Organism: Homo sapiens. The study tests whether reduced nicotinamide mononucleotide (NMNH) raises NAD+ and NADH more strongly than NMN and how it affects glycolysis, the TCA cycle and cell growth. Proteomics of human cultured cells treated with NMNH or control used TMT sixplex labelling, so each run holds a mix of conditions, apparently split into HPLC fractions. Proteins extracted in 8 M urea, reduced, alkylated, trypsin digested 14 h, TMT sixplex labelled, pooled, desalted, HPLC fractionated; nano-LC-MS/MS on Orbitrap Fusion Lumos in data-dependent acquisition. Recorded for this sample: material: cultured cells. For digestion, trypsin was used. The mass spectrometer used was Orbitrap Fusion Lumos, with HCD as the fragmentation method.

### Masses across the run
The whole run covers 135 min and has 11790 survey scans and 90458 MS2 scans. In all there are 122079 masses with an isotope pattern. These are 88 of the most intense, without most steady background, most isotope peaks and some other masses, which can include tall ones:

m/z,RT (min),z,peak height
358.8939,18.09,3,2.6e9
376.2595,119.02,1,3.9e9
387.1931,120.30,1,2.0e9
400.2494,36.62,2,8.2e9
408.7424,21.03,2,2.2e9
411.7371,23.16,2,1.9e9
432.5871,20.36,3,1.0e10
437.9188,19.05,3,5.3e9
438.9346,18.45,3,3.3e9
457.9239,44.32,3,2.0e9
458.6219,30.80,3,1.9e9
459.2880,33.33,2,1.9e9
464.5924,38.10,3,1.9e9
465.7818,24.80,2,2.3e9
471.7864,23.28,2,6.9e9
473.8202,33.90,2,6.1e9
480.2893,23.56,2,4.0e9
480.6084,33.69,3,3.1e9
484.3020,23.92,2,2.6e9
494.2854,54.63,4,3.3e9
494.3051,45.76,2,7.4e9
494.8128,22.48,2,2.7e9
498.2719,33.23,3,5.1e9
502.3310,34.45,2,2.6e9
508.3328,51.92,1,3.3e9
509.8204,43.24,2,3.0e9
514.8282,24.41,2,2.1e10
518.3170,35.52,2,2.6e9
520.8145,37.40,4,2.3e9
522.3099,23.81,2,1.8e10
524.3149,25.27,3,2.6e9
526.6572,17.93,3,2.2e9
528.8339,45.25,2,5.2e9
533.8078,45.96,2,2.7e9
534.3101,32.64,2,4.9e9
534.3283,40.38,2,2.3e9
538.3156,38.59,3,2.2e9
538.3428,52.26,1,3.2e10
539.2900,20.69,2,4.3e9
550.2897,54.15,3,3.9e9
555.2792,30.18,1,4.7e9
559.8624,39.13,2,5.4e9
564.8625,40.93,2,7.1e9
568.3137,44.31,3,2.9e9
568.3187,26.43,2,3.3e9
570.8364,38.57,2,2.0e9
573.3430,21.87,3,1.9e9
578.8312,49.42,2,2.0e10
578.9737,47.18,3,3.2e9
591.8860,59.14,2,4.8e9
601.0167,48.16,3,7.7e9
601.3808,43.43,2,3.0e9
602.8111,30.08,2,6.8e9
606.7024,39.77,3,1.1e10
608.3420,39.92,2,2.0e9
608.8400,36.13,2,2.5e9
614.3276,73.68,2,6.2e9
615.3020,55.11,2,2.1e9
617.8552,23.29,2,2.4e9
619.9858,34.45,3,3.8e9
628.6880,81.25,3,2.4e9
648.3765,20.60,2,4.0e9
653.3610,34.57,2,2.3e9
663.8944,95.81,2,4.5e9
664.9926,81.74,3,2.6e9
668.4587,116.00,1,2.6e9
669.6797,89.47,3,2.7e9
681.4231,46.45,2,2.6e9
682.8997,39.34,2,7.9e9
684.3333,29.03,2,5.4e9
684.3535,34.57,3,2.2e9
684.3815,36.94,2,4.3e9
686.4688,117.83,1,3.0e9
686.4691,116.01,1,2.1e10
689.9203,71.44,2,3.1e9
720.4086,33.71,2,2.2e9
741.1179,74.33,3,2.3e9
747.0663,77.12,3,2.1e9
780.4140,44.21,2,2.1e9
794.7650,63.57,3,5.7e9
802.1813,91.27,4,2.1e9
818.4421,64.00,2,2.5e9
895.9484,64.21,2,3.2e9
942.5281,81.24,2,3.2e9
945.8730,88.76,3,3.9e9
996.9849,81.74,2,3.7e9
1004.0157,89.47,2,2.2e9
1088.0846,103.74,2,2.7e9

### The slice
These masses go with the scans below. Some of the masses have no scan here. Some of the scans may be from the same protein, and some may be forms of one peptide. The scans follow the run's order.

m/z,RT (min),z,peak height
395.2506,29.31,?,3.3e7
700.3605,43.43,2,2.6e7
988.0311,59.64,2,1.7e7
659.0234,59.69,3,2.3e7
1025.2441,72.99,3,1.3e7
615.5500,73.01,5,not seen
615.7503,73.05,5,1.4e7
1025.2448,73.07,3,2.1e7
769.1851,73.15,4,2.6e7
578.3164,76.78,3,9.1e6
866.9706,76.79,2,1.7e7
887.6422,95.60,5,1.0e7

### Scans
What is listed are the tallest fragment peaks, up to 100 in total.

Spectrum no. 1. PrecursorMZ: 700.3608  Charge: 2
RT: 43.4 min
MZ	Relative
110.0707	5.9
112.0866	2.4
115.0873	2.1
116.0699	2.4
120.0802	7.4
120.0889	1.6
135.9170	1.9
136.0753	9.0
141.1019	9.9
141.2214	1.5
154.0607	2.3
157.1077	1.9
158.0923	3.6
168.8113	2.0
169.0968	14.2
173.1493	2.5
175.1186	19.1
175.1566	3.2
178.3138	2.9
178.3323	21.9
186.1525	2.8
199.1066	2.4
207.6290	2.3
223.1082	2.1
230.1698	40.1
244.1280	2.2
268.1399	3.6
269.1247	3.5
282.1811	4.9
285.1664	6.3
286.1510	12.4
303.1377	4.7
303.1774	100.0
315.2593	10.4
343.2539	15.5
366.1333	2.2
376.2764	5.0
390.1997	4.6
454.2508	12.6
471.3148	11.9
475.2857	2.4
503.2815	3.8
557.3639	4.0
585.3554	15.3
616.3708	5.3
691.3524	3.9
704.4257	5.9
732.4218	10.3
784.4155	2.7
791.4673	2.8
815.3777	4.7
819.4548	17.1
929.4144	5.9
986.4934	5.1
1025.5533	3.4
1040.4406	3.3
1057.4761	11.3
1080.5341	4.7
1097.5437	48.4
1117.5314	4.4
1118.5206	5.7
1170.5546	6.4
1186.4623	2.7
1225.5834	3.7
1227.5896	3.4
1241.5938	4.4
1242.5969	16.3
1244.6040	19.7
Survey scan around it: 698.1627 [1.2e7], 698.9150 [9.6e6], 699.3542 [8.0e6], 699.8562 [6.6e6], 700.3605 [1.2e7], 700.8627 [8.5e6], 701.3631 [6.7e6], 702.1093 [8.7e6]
Peptide call: (tmt)-LQNFSYDQR
Probability correct: 0.99
From: RNA-binding protein 12 (RBM12, Q9NTZ6)
Interpreted peaks: 112.0866: Imm-R-NH3, 120.0802: Imm-F, 136.0753: Imm-Y, 157.1077: y1-H2O+, 158.0923: y1-NH3+, 175.1186: y1+, 230.1698: tag ion, 285.1664: y2-H2O+, 286.1510: y2-NH3+, 303.1774: y2+, 315.2593: a1+, 343.2539: b1+, 471.3148: b2+, 557.3639: a3+, 585.3554: b3+, 691.3524: p-H2O++, 704.4257: a4+, 732.4218: b4+, 815.3777: y6+, 819.4548: b5+, 929.4144: y7+, 1040.4406: y8-NH3+, 1057.4761: y8+, 1080.5341: b7-NH3+, 1097.5437: b7+

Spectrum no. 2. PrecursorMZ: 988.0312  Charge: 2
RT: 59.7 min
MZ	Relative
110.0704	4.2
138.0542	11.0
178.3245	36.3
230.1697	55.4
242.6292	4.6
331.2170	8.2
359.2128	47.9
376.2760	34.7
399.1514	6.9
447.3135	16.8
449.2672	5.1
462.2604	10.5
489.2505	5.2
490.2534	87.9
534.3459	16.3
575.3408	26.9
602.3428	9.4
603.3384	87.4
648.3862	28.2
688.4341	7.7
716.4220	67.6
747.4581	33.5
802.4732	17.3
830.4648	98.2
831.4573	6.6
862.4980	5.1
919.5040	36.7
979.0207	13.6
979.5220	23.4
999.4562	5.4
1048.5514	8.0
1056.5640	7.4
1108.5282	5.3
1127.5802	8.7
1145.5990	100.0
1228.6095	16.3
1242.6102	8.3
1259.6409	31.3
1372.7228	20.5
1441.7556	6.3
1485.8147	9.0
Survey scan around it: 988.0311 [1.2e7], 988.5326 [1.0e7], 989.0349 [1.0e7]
Peptide call: (tmt)-EMILNPEGDVNSAK(tmt)
Probability correct: 0.99
From: RNA-binding protein 12 (RBM12, Q9NTZ6)
Interpreted peaks: 230.1697: tag ion, 331.2170: a1+, 359.2128: b1+, 376.2760: y1+, 399.1514: internal PEGD, 447.3135: y2+, 462.2604: a2+, 490.2534: b2+, 534.3459: y3+, 575.3408: a3+, 603.3384: b3+, 648.3862: y4+, 716.4220: b4+, 747.4581: y5+, 802.4732: a5+, 830.4648: b5+, 919.5040: y7+, 979.0207: p-H2O++, 979.5220: p-NH3++, 1048.5514: y8+, 1056.5640: b7+, 1127.5802: y9-H2O+, 1145.5990: y9+, 1228.6095: b9+, 1242.6102: y10-NH3+, 1259.6409: y10+, 1372.7228: y11+, 1485.8147: y12+

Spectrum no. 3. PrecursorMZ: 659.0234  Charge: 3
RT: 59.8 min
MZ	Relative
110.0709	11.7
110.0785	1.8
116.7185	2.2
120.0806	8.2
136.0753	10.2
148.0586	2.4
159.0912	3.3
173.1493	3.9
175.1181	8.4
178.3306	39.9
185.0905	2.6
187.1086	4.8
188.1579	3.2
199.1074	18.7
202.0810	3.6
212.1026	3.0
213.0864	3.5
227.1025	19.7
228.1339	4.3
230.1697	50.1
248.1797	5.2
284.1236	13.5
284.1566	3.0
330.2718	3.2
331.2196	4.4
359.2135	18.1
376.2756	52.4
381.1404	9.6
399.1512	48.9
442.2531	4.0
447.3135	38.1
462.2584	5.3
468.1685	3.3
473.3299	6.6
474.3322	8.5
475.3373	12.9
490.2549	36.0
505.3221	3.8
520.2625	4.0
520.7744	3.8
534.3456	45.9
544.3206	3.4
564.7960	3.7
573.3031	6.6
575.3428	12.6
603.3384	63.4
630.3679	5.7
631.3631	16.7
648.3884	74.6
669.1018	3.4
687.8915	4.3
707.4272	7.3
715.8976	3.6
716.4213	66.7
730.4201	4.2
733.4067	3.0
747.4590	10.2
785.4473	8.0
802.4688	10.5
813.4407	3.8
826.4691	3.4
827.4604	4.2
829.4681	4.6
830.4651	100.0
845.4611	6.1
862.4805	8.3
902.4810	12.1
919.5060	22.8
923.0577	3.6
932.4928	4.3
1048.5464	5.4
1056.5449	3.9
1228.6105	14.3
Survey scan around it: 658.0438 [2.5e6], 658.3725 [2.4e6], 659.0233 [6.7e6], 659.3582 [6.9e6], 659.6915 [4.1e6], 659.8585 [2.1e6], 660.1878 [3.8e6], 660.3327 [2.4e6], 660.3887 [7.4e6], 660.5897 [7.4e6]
Same neutral mass as scan 2, in a different charge state and at about the same time. Shared peaks include that scan's b9+, y1+, y2+, y3+, y4+, y5+, y7+ and y8+.
Peptide call: (tmt)-EMILNPEGDVNSAK(tmt)
Probability correct: 0.99
From: RNA-binding protein 12 (RBM12, Q9NTZ6)
Interpreted peaks: 199.1074: internal PE-CO, 202.0810: internal NS, 212.1026: internal NP, 227.1025: internal PE, 228.1339: internal LN, 230.1697: tag ion, 284.1236: internal PEG, 331.2196: a1+, 359.2135: b1+, 376.2756: y1+, 399.1512: internal PEGD, 447.3135: y2+, 462.2584: a2+, 490.2549: b2+, 534.3456: y3+, 564.7960: y9-NH3++, 573.3031: y9++, 575.3428: a3+, 603.3384: b3+, 631.3631: y4-NH3+, 648.3884: y4+, 716.4213: b4+, 747.4590: y5+, 802.4688: a5+, 813.4407: b5-NH3+, 830.4651: b5+, 845.4611: y6-NH3+, 862.4805: y6+, 902.4810: y7-NH3+, 919.5060: y7+, 1048.5464: y8+, 1228.6105: b9+

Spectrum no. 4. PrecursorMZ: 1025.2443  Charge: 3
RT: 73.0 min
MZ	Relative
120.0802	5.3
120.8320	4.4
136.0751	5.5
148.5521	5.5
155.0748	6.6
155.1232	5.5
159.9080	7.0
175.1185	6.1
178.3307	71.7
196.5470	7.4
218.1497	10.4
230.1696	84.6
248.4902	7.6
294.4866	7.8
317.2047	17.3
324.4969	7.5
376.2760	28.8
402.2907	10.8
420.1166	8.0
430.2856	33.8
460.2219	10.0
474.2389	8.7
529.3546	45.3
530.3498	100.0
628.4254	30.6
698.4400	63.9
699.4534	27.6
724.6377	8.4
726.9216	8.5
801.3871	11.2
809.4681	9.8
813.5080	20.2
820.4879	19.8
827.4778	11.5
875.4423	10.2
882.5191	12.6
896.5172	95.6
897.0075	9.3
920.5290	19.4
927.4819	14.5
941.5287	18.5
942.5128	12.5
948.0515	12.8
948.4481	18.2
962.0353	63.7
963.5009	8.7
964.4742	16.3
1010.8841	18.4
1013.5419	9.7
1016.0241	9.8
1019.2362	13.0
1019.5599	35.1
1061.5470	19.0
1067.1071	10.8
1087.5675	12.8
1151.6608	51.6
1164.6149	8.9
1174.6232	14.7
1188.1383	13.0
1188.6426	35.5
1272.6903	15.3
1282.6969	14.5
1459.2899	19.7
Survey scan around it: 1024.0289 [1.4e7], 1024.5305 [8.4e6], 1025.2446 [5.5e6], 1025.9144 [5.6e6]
Peptide call: (tmt)-SIVVANYEESIK(tmt)MPINEPAPGK(tmt)
Probability correct: 0.99
From: 4-hydroxyphenylpyruvate dioxygenase (HPD, P32754)
Interpreted peaks: 136.0751: Imm-Y, 230.1696: tag ion, 317.2047: b1+, 376.2760: y1+, 402.2907: a2+, 430.2856: b2+, 529.3546: b3+, 530.3498: y3+, 628.4254: b4+, 698.4400: y5+, 699.4534: b5+, 809.4681: y6-H2O+, 813.5080: b6+, 820.4879: y11++, 827.4778: y6+, 896.5172: b12++, 920.5290: y13++, 941.5287: y7+, 962.0353: b13++, 1019.2362: p-H2O+++, 1019.5599: p-NH3+++, 1067.1071: b15++, 1151.6608: y9+, 1188.1383: y17++, 1188.6426: b17++, 1272.6903: b19++, 1282.6969: y10+

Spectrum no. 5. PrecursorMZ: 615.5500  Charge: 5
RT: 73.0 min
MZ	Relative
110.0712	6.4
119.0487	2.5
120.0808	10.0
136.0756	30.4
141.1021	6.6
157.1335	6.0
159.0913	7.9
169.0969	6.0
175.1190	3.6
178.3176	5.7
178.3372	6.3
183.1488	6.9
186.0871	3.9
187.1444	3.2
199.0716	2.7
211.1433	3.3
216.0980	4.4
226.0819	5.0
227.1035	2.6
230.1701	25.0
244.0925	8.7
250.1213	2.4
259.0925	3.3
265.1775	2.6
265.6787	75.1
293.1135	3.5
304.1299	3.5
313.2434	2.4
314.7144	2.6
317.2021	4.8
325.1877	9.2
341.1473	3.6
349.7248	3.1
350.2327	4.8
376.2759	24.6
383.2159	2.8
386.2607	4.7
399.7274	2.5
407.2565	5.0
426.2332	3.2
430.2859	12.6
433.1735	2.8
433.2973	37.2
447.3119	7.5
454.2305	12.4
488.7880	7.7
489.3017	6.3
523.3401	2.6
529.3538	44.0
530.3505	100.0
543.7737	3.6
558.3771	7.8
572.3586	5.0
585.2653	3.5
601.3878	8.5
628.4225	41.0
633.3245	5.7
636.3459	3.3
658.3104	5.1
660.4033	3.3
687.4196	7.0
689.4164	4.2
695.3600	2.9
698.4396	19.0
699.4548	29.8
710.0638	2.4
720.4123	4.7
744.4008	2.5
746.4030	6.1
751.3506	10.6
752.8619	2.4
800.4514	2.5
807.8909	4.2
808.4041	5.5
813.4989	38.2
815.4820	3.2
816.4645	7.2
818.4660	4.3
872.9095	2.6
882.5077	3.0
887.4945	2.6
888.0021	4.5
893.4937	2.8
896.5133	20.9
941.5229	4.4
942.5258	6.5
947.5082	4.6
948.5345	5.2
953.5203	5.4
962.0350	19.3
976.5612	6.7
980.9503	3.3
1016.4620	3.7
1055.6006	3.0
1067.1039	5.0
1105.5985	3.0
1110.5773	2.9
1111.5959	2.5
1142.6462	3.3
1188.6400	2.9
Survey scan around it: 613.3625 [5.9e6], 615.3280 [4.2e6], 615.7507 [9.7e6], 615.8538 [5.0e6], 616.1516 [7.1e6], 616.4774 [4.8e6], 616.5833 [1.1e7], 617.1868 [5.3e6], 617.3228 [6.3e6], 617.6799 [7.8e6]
Same neutral mass as scan 4, in a different charge state and at about the same time. Recurring here: that scan's b12++, b13++, b15++, b17++, y1+, y3+, y5+ and y7+.
Peptide call: (tmt)-SIVVANYEESIK(tmt)MPINEPAPGK(tmt)
Probability correct: 0.99
From: 4-hydroxyphenylpyruvate dioxygenase (HPD, P32754)
Interpreted peaks: 136.0756: Imm-Y, 141.1021: internal PA-CO, 169.0969: internal PA, 183.1488: internal PI-CO, 186.0871: internal AN, 211.1433: internal PI, 216.0980: internal NE-CO, 226.0819: internal NE-H2O, 227.1035: internal EP, 230.1701: tag ion, 244.0925: internal NE, 259.0925: internal EE, 265.6787: y3++, 293.1135: internal YE, 317.2021: b1+, 325.1877: internal PIN, 341.1473: internal NEP, 349.7248: y5++, 376.2759: y1+, 430.2859: b2+, 433.2973: y2+, 454.2305: internal PINE, 489.3017: internal K(tmt)M, 529.3538: b3+, 530.3505: y3+, 558.3771: internal SIK(tmt), 601.3878: y4+, 628.4225: b4+, 687.4196: internal ESIK(tmt), 689.4164: internal SIK(tmt)M, 698.4396: y5+, 699.4548: b5+, 813.4989: b6+, 888.0021: b12-NH3++, 896.5133: b12++, 941.5229: y7+, 953.5203: b13-NH3++, 962.0350: b13++, 976.5612: b7+, 1067.1039: b15++, 1105.5985: b8+, 1188.6400: b17++

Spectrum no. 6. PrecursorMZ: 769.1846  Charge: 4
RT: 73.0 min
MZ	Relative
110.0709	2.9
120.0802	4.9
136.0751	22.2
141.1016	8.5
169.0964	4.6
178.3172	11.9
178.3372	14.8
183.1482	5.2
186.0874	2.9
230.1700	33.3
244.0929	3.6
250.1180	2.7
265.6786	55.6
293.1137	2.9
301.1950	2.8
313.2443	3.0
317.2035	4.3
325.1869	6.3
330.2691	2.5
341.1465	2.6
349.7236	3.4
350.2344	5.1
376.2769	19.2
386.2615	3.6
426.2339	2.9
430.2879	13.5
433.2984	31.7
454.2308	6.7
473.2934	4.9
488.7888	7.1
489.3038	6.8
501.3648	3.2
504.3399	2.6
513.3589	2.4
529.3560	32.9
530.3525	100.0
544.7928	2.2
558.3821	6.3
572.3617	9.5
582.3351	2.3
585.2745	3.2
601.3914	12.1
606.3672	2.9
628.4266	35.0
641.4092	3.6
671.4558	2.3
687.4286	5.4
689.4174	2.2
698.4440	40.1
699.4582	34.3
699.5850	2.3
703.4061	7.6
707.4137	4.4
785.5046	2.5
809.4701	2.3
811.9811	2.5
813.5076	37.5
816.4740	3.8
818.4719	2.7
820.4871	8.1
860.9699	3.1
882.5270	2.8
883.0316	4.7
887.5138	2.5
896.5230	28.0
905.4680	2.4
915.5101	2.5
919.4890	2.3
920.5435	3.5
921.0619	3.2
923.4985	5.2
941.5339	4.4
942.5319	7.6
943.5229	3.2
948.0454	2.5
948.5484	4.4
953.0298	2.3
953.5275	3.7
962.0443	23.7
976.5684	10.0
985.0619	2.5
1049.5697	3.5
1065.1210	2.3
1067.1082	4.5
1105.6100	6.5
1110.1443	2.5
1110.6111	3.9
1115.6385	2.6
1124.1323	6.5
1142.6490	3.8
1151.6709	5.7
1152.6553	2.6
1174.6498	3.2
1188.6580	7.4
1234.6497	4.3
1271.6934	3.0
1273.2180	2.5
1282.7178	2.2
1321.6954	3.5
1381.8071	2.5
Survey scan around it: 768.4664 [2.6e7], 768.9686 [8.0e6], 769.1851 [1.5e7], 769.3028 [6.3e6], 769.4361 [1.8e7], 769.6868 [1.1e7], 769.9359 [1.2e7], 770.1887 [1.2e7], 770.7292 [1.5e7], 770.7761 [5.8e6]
The same neutral mass as scan 4, in a different charge state and at about the same time. Shared peaks include scan 4's y1+, y3+, y5+, y7+, y9+, y10+, y11++ and y13++.
Peptide call: (tmt)-SIVVANYEESIK(tmt)MPINEPAPGK(tmt)
Probability correct: 0.99
From: 4-hydroxyphenylpyruvate dioxygenase (HPD, P32754)
Interpreted peaks: 136.0751: Imm-Y, 141.1016: internal PA-CO, 169.0964: internal PA, 186.0874: internal AN, 230.1700: tag ion, 244.0929: internal NE, 265.6786: y3++, 293.1137: internal YE, 301.1950: y4++, 317.2035: b1+, 325.1869: internal PIN, 341.1465: internal NEP, 349.7236: y5++, 376.2769: y1+, 430.2879: b2+, 433.2984: y2+, 454.2308: internal PINE, 489.3038: internal K(tmt)M, 501.3648: a3+, 529.3560: b3+, 530.3525: y3+, 558.3821: internal SIK(tmt), 601.3914: y4+, 628.4266: b4+, 687.4286: internal ESIK(tmt), 698.4440: y5+, 699.4582: b5+, 809.4701: y6-H2O+, 811.9811: y11-NH3++, 813.5076: b6+, 820.4871: y11++, 887.5138: b12-H2O++, 896.5230: b12++, 920.5435: y13++, 941.5339: y7+, 953.0298: b13-H2O++, 953.5275: b13-NH3++, 962.0443: b13++, 976.5684: b7+, 985.0619: y14++, 1049.5697: y15++, 1067.1082: b15++, 1105.6100: b8+, 1124.1323: b16++, 1151.6709: y9+, 1188.6580: b17++, 1234.6497: b9+, 1282.7178: y10+, 1321.6954: b10+

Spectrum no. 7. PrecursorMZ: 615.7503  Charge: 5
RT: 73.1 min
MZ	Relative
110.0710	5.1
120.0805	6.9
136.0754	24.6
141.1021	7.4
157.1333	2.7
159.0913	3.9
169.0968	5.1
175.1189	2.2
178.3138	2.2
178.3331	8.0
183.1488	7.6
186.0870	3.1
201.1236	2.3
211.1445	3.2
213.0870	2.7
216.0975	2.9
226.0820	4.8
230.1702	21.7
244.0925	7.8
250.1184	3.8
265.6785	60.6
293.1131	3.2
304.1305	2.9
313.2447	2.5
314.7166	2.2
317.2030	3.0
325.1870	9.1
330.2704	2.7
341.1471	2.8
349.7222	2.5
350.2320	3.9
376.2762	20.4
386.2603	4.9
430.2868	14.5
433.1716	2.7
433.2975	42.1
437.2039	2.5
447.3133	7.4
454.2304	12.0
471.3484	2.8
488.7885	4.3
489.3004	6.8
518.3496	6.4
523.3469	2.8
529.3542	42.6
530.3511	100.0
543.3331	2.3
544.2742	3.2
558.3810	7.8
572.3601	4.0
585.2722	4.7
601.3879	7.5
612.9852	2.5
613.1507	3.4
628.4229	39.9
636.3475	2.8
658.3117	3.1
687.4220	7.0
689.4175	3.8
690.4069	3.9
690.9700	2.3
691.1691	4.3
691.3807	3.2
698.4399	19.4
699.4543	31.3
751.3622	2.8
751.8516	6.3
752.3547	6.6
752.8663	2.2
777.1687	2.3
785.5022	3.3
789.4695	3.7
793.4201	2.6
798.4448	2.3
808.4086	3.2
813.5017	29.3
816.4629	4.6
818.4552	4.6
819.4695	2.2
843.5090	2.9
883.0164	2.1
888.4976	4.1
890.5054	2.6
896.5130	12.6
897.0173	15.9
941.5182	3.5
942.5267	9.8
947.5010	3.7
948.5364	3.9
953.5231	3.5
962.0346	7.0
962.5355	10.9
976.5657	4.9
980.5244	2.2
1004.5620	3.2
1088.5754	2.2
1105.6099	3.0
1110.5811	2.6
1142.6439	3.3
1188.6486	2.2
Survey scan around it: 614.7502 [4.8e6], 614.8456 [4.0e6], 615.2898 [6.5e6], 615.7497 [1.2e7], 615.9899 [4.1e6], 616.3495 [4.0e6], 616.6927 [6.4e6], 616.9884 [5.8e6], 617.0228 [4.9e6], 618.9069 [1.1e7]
Peptide call: (tmt)-SIVVANYEESIK(tmt)MPINEPAPGK(tmt) isolated at M+1
Probability correct: 0.99
From: 4-hydroxyphenylpyruvate dioxygenase (HPD, P32754)
Interpreted peaks: 136.0754: Imm-Y, 141.1021: internal PA-CO, 169.0968: internal PA, 183.1488: internal PI-CO, 186.0870: internal AN, 201.1236: internal SI, 211.1445: internal PI, 216.0975: internal NE-CO, 226.0820: internal NE-H2O, 230.1702: tag ion, 244.0925: internal NE, 265.6785: y3++, 293.1131: internal YE, 317.2030: b1+, 325.1870: internal PIN, 341.1471: internal NEP, 349.7222: y5++, 376.2762: y1+, 430.2868: b2+, 433.2975: y2+, 454.2304: internal PINE, 471.3484: internal IK(tmt), 529.3542: b3+, 530.3511: y3+, 558.3810: internal SIK(tmt), 601.3879: y4+, 628.4229: b4+, 687.4220: internal ESIK(tmt), 689.4175: internal SIK(tmt)M, 698.4399: y5+, 699.4543: b5+, 813.5017: b6+, 896.5130: b12++, 897.0173: b12++ isotope, 941.5182: y7+, 942.5267: y7+ isotope, 953.5231: b13-NH3++, 962.0346: b13++, 962.5355: b13++ isotope, 976.5657: b7+, 1088.5754: b8-NH3+, 1105.6099: b8+, 1188.6486: b17++

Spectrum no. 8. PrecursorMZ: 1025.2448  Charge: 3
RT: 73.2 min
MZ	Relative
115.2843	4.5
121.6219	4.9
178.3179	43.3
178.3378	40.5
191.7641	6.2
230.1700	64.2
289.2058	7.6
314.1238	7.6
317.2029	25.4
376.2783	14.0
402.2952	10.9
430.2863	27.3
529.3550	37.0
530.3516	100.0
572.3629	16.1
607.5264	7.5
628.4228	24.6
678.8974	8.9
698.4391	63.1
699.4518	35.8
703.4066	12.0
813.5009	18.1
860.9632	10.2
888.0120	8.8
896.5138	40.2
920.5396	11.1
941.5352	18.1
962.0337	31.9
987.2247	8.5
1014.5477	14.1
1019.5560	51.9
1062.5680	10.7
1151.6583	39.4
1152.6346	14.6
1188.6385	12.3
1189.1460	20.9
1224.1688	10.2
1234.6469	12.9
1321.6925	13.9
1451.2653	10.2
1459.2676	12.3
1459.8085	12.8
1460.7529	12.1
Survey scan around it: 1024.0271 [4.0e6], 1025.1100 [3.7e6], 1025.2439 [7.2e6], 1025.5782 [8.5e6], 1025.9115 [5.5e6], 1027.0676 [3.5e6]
The same neutral mass as scan 5, in a different charge state and at about the same time. Recurring here: that scan's b6+, b12++, b13++, b17++, y1+, y3+, y5+ and y7+.
Peptide call: (tmt)-SIVVANYEESIK(tmt)MPINEPAPGK(tmt)
Probability correct: 0.99
From: 4-hydroxyphenylpyruvate dioxygenase (HPD, P32754)
Interpreted peaks: 230.1700: tag ion, 289.2058: a1+, 317.2029: b1+, 376.2783: y1+, 402.2952: a2+, 430.2863: b2+, 529.3550: b3+, 530.3516: y3+, 628.4228: b4+, 698.4391: y5+, 699.4518: b5+, 813.5009: b6+, 888.0120: b12-NH3++, 896.5138: b12++, 920.5396: y13++, 941.5352: y7+, 962.0337: b13++, 1019.5560: p-NH3+++, 1151.6583: y9+, 1188.6385: b17++, 1189.1460: b17++ isotope, 1234.6469: b9+, 1321.6925: b10+

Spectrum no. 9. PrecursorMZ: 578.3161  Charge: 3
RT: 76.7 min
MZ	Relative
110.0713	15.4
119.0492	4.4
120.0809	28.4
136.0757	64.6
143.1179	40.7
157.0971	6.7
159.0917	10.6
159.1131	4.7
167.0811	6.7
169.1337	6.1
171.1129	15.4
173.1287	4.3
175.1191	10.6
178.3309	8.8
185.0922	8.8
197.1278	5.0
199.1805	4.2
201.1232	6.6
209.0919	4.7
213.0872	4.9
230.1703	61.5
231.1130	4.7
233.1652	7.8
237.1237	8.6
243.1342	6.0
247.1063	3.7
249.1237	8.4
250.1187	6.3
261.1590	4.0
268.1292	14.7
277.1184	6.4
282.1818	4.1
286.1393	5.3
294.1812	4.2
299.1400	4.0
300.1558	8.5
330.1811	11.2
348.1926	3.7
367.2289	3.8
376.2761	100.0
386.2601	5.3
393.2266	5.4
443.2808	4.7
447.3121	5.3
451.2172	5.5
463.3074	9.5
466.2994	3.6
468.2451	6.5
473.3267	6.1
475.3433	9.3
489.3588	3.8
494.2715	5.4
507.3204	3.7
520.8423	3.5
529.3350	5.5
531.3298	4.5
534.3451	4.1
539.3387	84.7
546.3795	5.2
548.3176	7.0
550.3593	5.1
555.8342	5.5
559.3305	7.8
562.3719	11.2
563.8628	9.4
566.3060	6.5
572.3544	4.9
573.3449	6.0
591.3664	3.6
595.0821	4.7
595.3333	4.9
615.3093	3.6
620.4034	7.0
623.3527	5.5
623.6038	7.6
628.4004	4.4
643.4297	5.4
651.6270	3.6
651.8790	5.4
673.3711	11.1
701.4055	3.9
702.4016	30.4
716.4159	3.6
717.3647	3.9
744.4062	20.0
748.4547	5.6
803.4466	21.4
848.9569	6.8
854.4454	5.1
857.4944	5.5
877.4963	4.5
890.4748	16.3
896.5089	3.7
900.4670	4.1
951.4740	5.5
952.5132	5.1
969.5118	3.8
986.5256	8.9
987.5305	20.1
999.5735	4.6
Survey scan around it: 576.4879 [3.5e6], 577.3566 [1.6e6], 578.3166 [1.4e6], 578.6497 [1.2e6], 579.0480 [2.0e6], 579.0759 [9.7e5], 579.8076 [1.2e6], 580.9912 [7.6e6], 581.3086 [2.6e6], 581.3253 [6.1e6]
Peptide call: GLEFLSVPSTYYK(tmt)
Probability correct: 0.99
From: 4-hydroxyphenylpyruvate dioxygenase (HPD, P32754)
Interpreted peaks: 120.0809: Imm-F, 136.0757: Imm-Y, 143.1179: a2+, 157.0971: internal PS-CO, 167.0811: internal PS-H2O, 169.1337: internal VP-CO, 171.1129: b2+, 173.1287: internal LS-CO, 185.0922: internal PS, 197.1278: internal VP, 201.1232: internal LS, 230.1703: tag ion, 233.1652: internal FL-CO, 243.1342: internal LE, 249.1237: internal EF-CO, 261.1590: internal FL, 268.1292: internal PST-H2O, 277.1184: internal EF, 286.1393: internal PST, 300.1558: b3+, 330.1811: internal FLS-H2O, 348.1926: internal FLS, 376.2761: y1+, 393.2266: y4-H2O++, 494.2715: y6++, 539.3387: y2+, 702.4016: y3+, 803.4466: y4+, 890.4748: y5+, 987.5305: y6+

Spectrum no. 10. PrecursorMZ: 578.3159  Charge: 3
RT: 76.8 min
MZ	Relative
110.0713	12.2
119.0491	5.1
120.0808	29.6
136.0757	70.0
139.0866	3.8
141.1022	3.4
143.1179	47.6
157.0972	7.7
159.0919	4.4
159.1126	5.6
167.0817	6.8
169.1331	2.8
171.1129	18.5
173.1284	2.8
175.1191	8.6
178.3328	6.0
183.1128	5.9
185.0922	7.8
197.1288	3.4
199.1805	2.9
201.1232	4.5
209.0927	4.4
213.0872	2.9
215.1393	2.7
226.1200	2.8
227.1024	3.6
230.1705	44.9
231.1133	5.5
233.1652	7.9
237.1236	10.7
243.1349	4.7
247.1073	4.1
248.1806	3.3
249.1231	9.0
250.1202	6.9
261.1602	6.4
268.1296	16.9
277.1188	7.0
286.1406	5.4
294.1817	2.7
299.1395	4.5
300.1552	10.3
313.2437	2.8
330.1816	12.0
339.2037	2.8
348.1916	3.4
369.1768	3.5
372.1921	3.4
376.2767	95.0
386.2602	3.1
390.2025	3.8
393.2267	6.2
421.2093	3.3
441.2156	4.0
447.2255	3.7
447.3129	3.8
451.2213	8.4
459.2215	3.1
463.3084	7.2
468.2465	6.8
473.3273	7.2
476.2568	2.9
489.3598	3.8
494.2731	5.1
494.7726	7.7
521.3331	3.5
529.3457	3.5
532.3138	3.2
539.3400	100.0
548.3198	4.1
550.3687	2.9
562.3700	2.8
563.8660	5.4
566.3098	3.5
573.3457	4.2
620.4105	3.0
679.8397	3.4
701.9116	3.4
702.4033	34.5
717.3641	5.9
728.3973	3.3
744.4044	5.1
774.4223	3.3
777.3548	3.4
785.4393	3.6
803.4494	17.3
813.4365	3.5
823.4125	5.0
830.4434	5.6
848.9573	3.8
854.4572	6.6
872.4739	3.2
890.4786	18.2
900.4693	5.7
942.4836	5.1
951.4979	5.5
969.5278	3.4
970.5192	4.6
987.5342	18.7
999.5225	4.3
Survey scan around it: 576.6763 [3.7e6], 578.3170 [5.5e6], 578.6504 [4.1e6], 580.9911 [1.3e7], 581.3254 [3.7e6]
The same precursor as scan 9 and at about the same time. Recurring here: scan 9's b3+, y1+, y2+, y3+, y4+, y5+, y6+ and y6++.
Peptide call: GLEFLSVPSTYYK(tmt)
Probability correct: 0.99
From: 4-hydroxyphenylpyruvate dioxygenase (HPD, P32754)
Interpreted peaks: 120.0808: Imm-F, 136.0757: Imm-Y, 143.1179: a2+, 157.0972: internal PS-CO, 167.0817: internal PS-H2O, 169.1331: internal VP-CO, 171.1129: b2+, 173.1284: internal LS-CO, 183.1128: internal LS-H2O, 185.0922: internal PS, 197.1288: internal VP, 201.1232: internal LS, 215.1393: internal LE-CO, 230.1705: tag ion, 233.1652: internal FL-CO, 243.1349: internal LE, 249.1231: internal EF-CO, 261.1602: internal FL, 268.1296: internal PST-H2O, 277.1188: internal EF, 286.1406: internal PST, 300.1552: b3+, 330.1816: internal FLS-H2O, 348.1916: internal FLS, 372.1921: internal LEF-H2O, 376.2767: y1+, 390.2025: internal LEF, 393.2267: y4-H2O++, 447.2255: b4+, 494.2731: y6++, 521.3331: y2-H2O+, 539.3400: y2+, 702.4033: y3+, 728.3973: b7-H2O+, 785.4393: y4-H2O+, 803.4494: y4+, 872.4739: y5-H2O+, 890.4786: y5+, 969.5278: y6-H2O+, 970.5192: y6-NH3+, 987.5342: y6+

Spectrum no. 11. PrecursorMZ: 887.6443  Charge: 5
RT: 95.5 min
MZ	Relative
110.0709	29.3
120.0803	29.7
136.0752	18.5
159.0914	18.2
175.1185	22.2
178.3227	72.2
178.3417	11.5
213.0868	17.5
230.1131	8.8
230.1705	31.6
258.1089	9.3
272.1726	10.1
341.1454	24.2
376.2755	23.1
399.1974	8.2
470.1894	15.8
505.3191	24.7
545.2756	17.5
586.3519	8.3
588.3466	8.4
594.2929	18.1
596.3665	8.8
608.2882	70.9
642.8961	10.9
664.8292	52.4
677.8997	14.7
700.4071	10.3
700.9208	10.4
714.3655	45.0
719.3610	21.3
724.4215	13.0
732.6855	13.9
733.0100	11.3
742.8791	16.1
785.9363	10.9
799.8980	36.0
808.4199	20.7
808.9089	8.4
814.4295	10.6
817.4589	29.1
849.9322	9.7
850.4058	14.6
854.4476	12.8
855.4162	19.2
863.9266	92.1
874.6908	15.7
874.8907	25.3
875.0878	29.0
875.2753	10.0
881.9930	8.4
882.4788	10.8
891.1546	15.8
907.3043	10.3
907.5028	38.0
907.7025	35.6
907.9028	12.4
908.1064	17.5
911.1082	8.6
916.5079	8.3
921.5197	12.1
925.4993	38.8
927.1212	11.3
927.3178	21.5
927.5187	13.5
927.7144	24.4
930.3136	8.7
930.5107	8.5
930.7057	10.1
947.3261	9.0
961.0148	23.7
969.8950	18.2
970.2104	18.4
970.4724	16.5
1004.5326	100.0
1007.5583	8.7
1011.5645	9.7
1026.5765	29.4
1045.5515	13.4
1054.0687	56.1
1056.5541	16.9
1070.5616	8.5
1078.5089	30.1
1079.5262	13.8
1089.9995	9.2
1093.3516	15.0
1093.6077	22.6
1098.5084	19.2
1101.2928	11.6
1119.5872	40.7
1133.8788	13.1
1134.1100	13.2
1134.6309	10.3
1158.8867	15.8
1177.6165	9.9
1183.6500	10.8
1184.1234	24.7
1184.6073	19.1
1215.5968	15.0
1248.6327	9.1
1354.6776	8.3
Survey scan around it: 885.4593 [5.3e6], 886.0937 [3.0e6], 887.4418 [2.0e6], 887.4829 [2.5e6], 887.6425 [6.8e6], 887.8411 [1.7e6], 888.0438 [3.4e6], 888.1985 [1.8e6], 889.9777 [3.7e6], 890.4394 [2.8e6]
Peptide call: (tmt)-C(cam)SLEMIDHIVGNQPDQEMVSASEWYLK(tmt)NLQFHR isolated at M+1
Probability correct: 0.98
From: 4-hydroxyphenylpyruvate dioxygenase (HPD, P32754)
Interpreted peaks: 110.0709: Imm-H, 120.0803: Imm-F, 136.0752: Imm-Y, 159.0914: Imm-W, 175.1185: y1+, 213.0868: internal PD, 230.1131: internal QE-CO, 230.1705: tag ion, 258.1089: internal QE, 341.1454: internal QPD, 399.1974: internal VGNQ, 470.1894: internal PDQE, 586.3519: y7++, 608.2882: b8++, 642.8961: y8++, 664.8292: b9++, 714.3655: b10++, 719.3610: b4+, 724.4215: y9++, 742.8791: b11++, 799.8980: b12++, 814.4295: y6+, 817.4589: y10++, 850.4058: b5+, 855.4162: b13-NH3++, 863.9266: b13++, 881.9930: y11++, 916.5079: y12-H2O++, 925.4993: y12++, 961.0148: y13++, 1004.5326: y14++, 1045.5515: y15-NH3++, 1054.0687: y15++, 1078.5089: b7+, 1089.9995: b17-NH3++, 1098.5084: b17++, 1119.5872: y16++, 1184.1234: y17++

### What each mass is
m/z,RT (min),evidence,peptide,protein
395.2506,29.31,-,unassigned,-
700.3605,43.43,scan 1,(tmt)-LQNFSYDQR,RBM12
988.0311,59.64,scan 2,(tmt)-EMILNPEGDVNSAK(tmt),RBM12
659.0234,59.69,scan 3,(tmt)-EMILNPEGDVNSAK(tmt),RBM12
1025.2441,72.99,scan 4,(tmt)-SIVVANYEESIK(tmt)MPINEPAPGK(tmt),HPD
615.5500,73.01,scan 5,(tmt)-SIVVANYEESIK(tmt)MPINEPAPGK(tmt),HPD
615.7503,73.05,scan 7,(tmt)-SIVVANYEESIK(tmt)MPINEPAPGK(tmt) isolated at M+1,HPD
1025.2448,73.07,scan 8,(tmt)-SIVVANYEESIK(tmt)MPINEPAPGK(tmt),HPD
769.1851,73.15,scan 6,(tmt)-SIVVANYEESIK(tmt)MPINEPAPGK(tmt),HPD
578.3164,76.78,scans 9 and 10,GLEFLSVPSTYYK(tmt),HPD
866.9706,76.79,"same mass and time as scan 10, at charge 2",GLEFLSVPSTYYK(tmt),HPD
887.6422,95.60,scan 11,(tmt)-C(cam)SLEMIDHIVGNQPDQEMVSASEWYLK(tmt)NLQFHR isolated at M+1,HPD

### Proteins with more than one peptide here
- Scans 1, 2 and 3: 2 peptides of RNA-binding protein 12 (RBM12, Q9NTZ6). These scans cover residues 521-543 of its 932 residues.
- Scans 4, 5, 6, 7, 8, 9, 10 and 11: 3 peptides of 4-hydroxyphenylpyruvate dioxygenase (HPD, P32754). These scans cover residues 176-208, 226-247 and 285-297 of its 393 residues.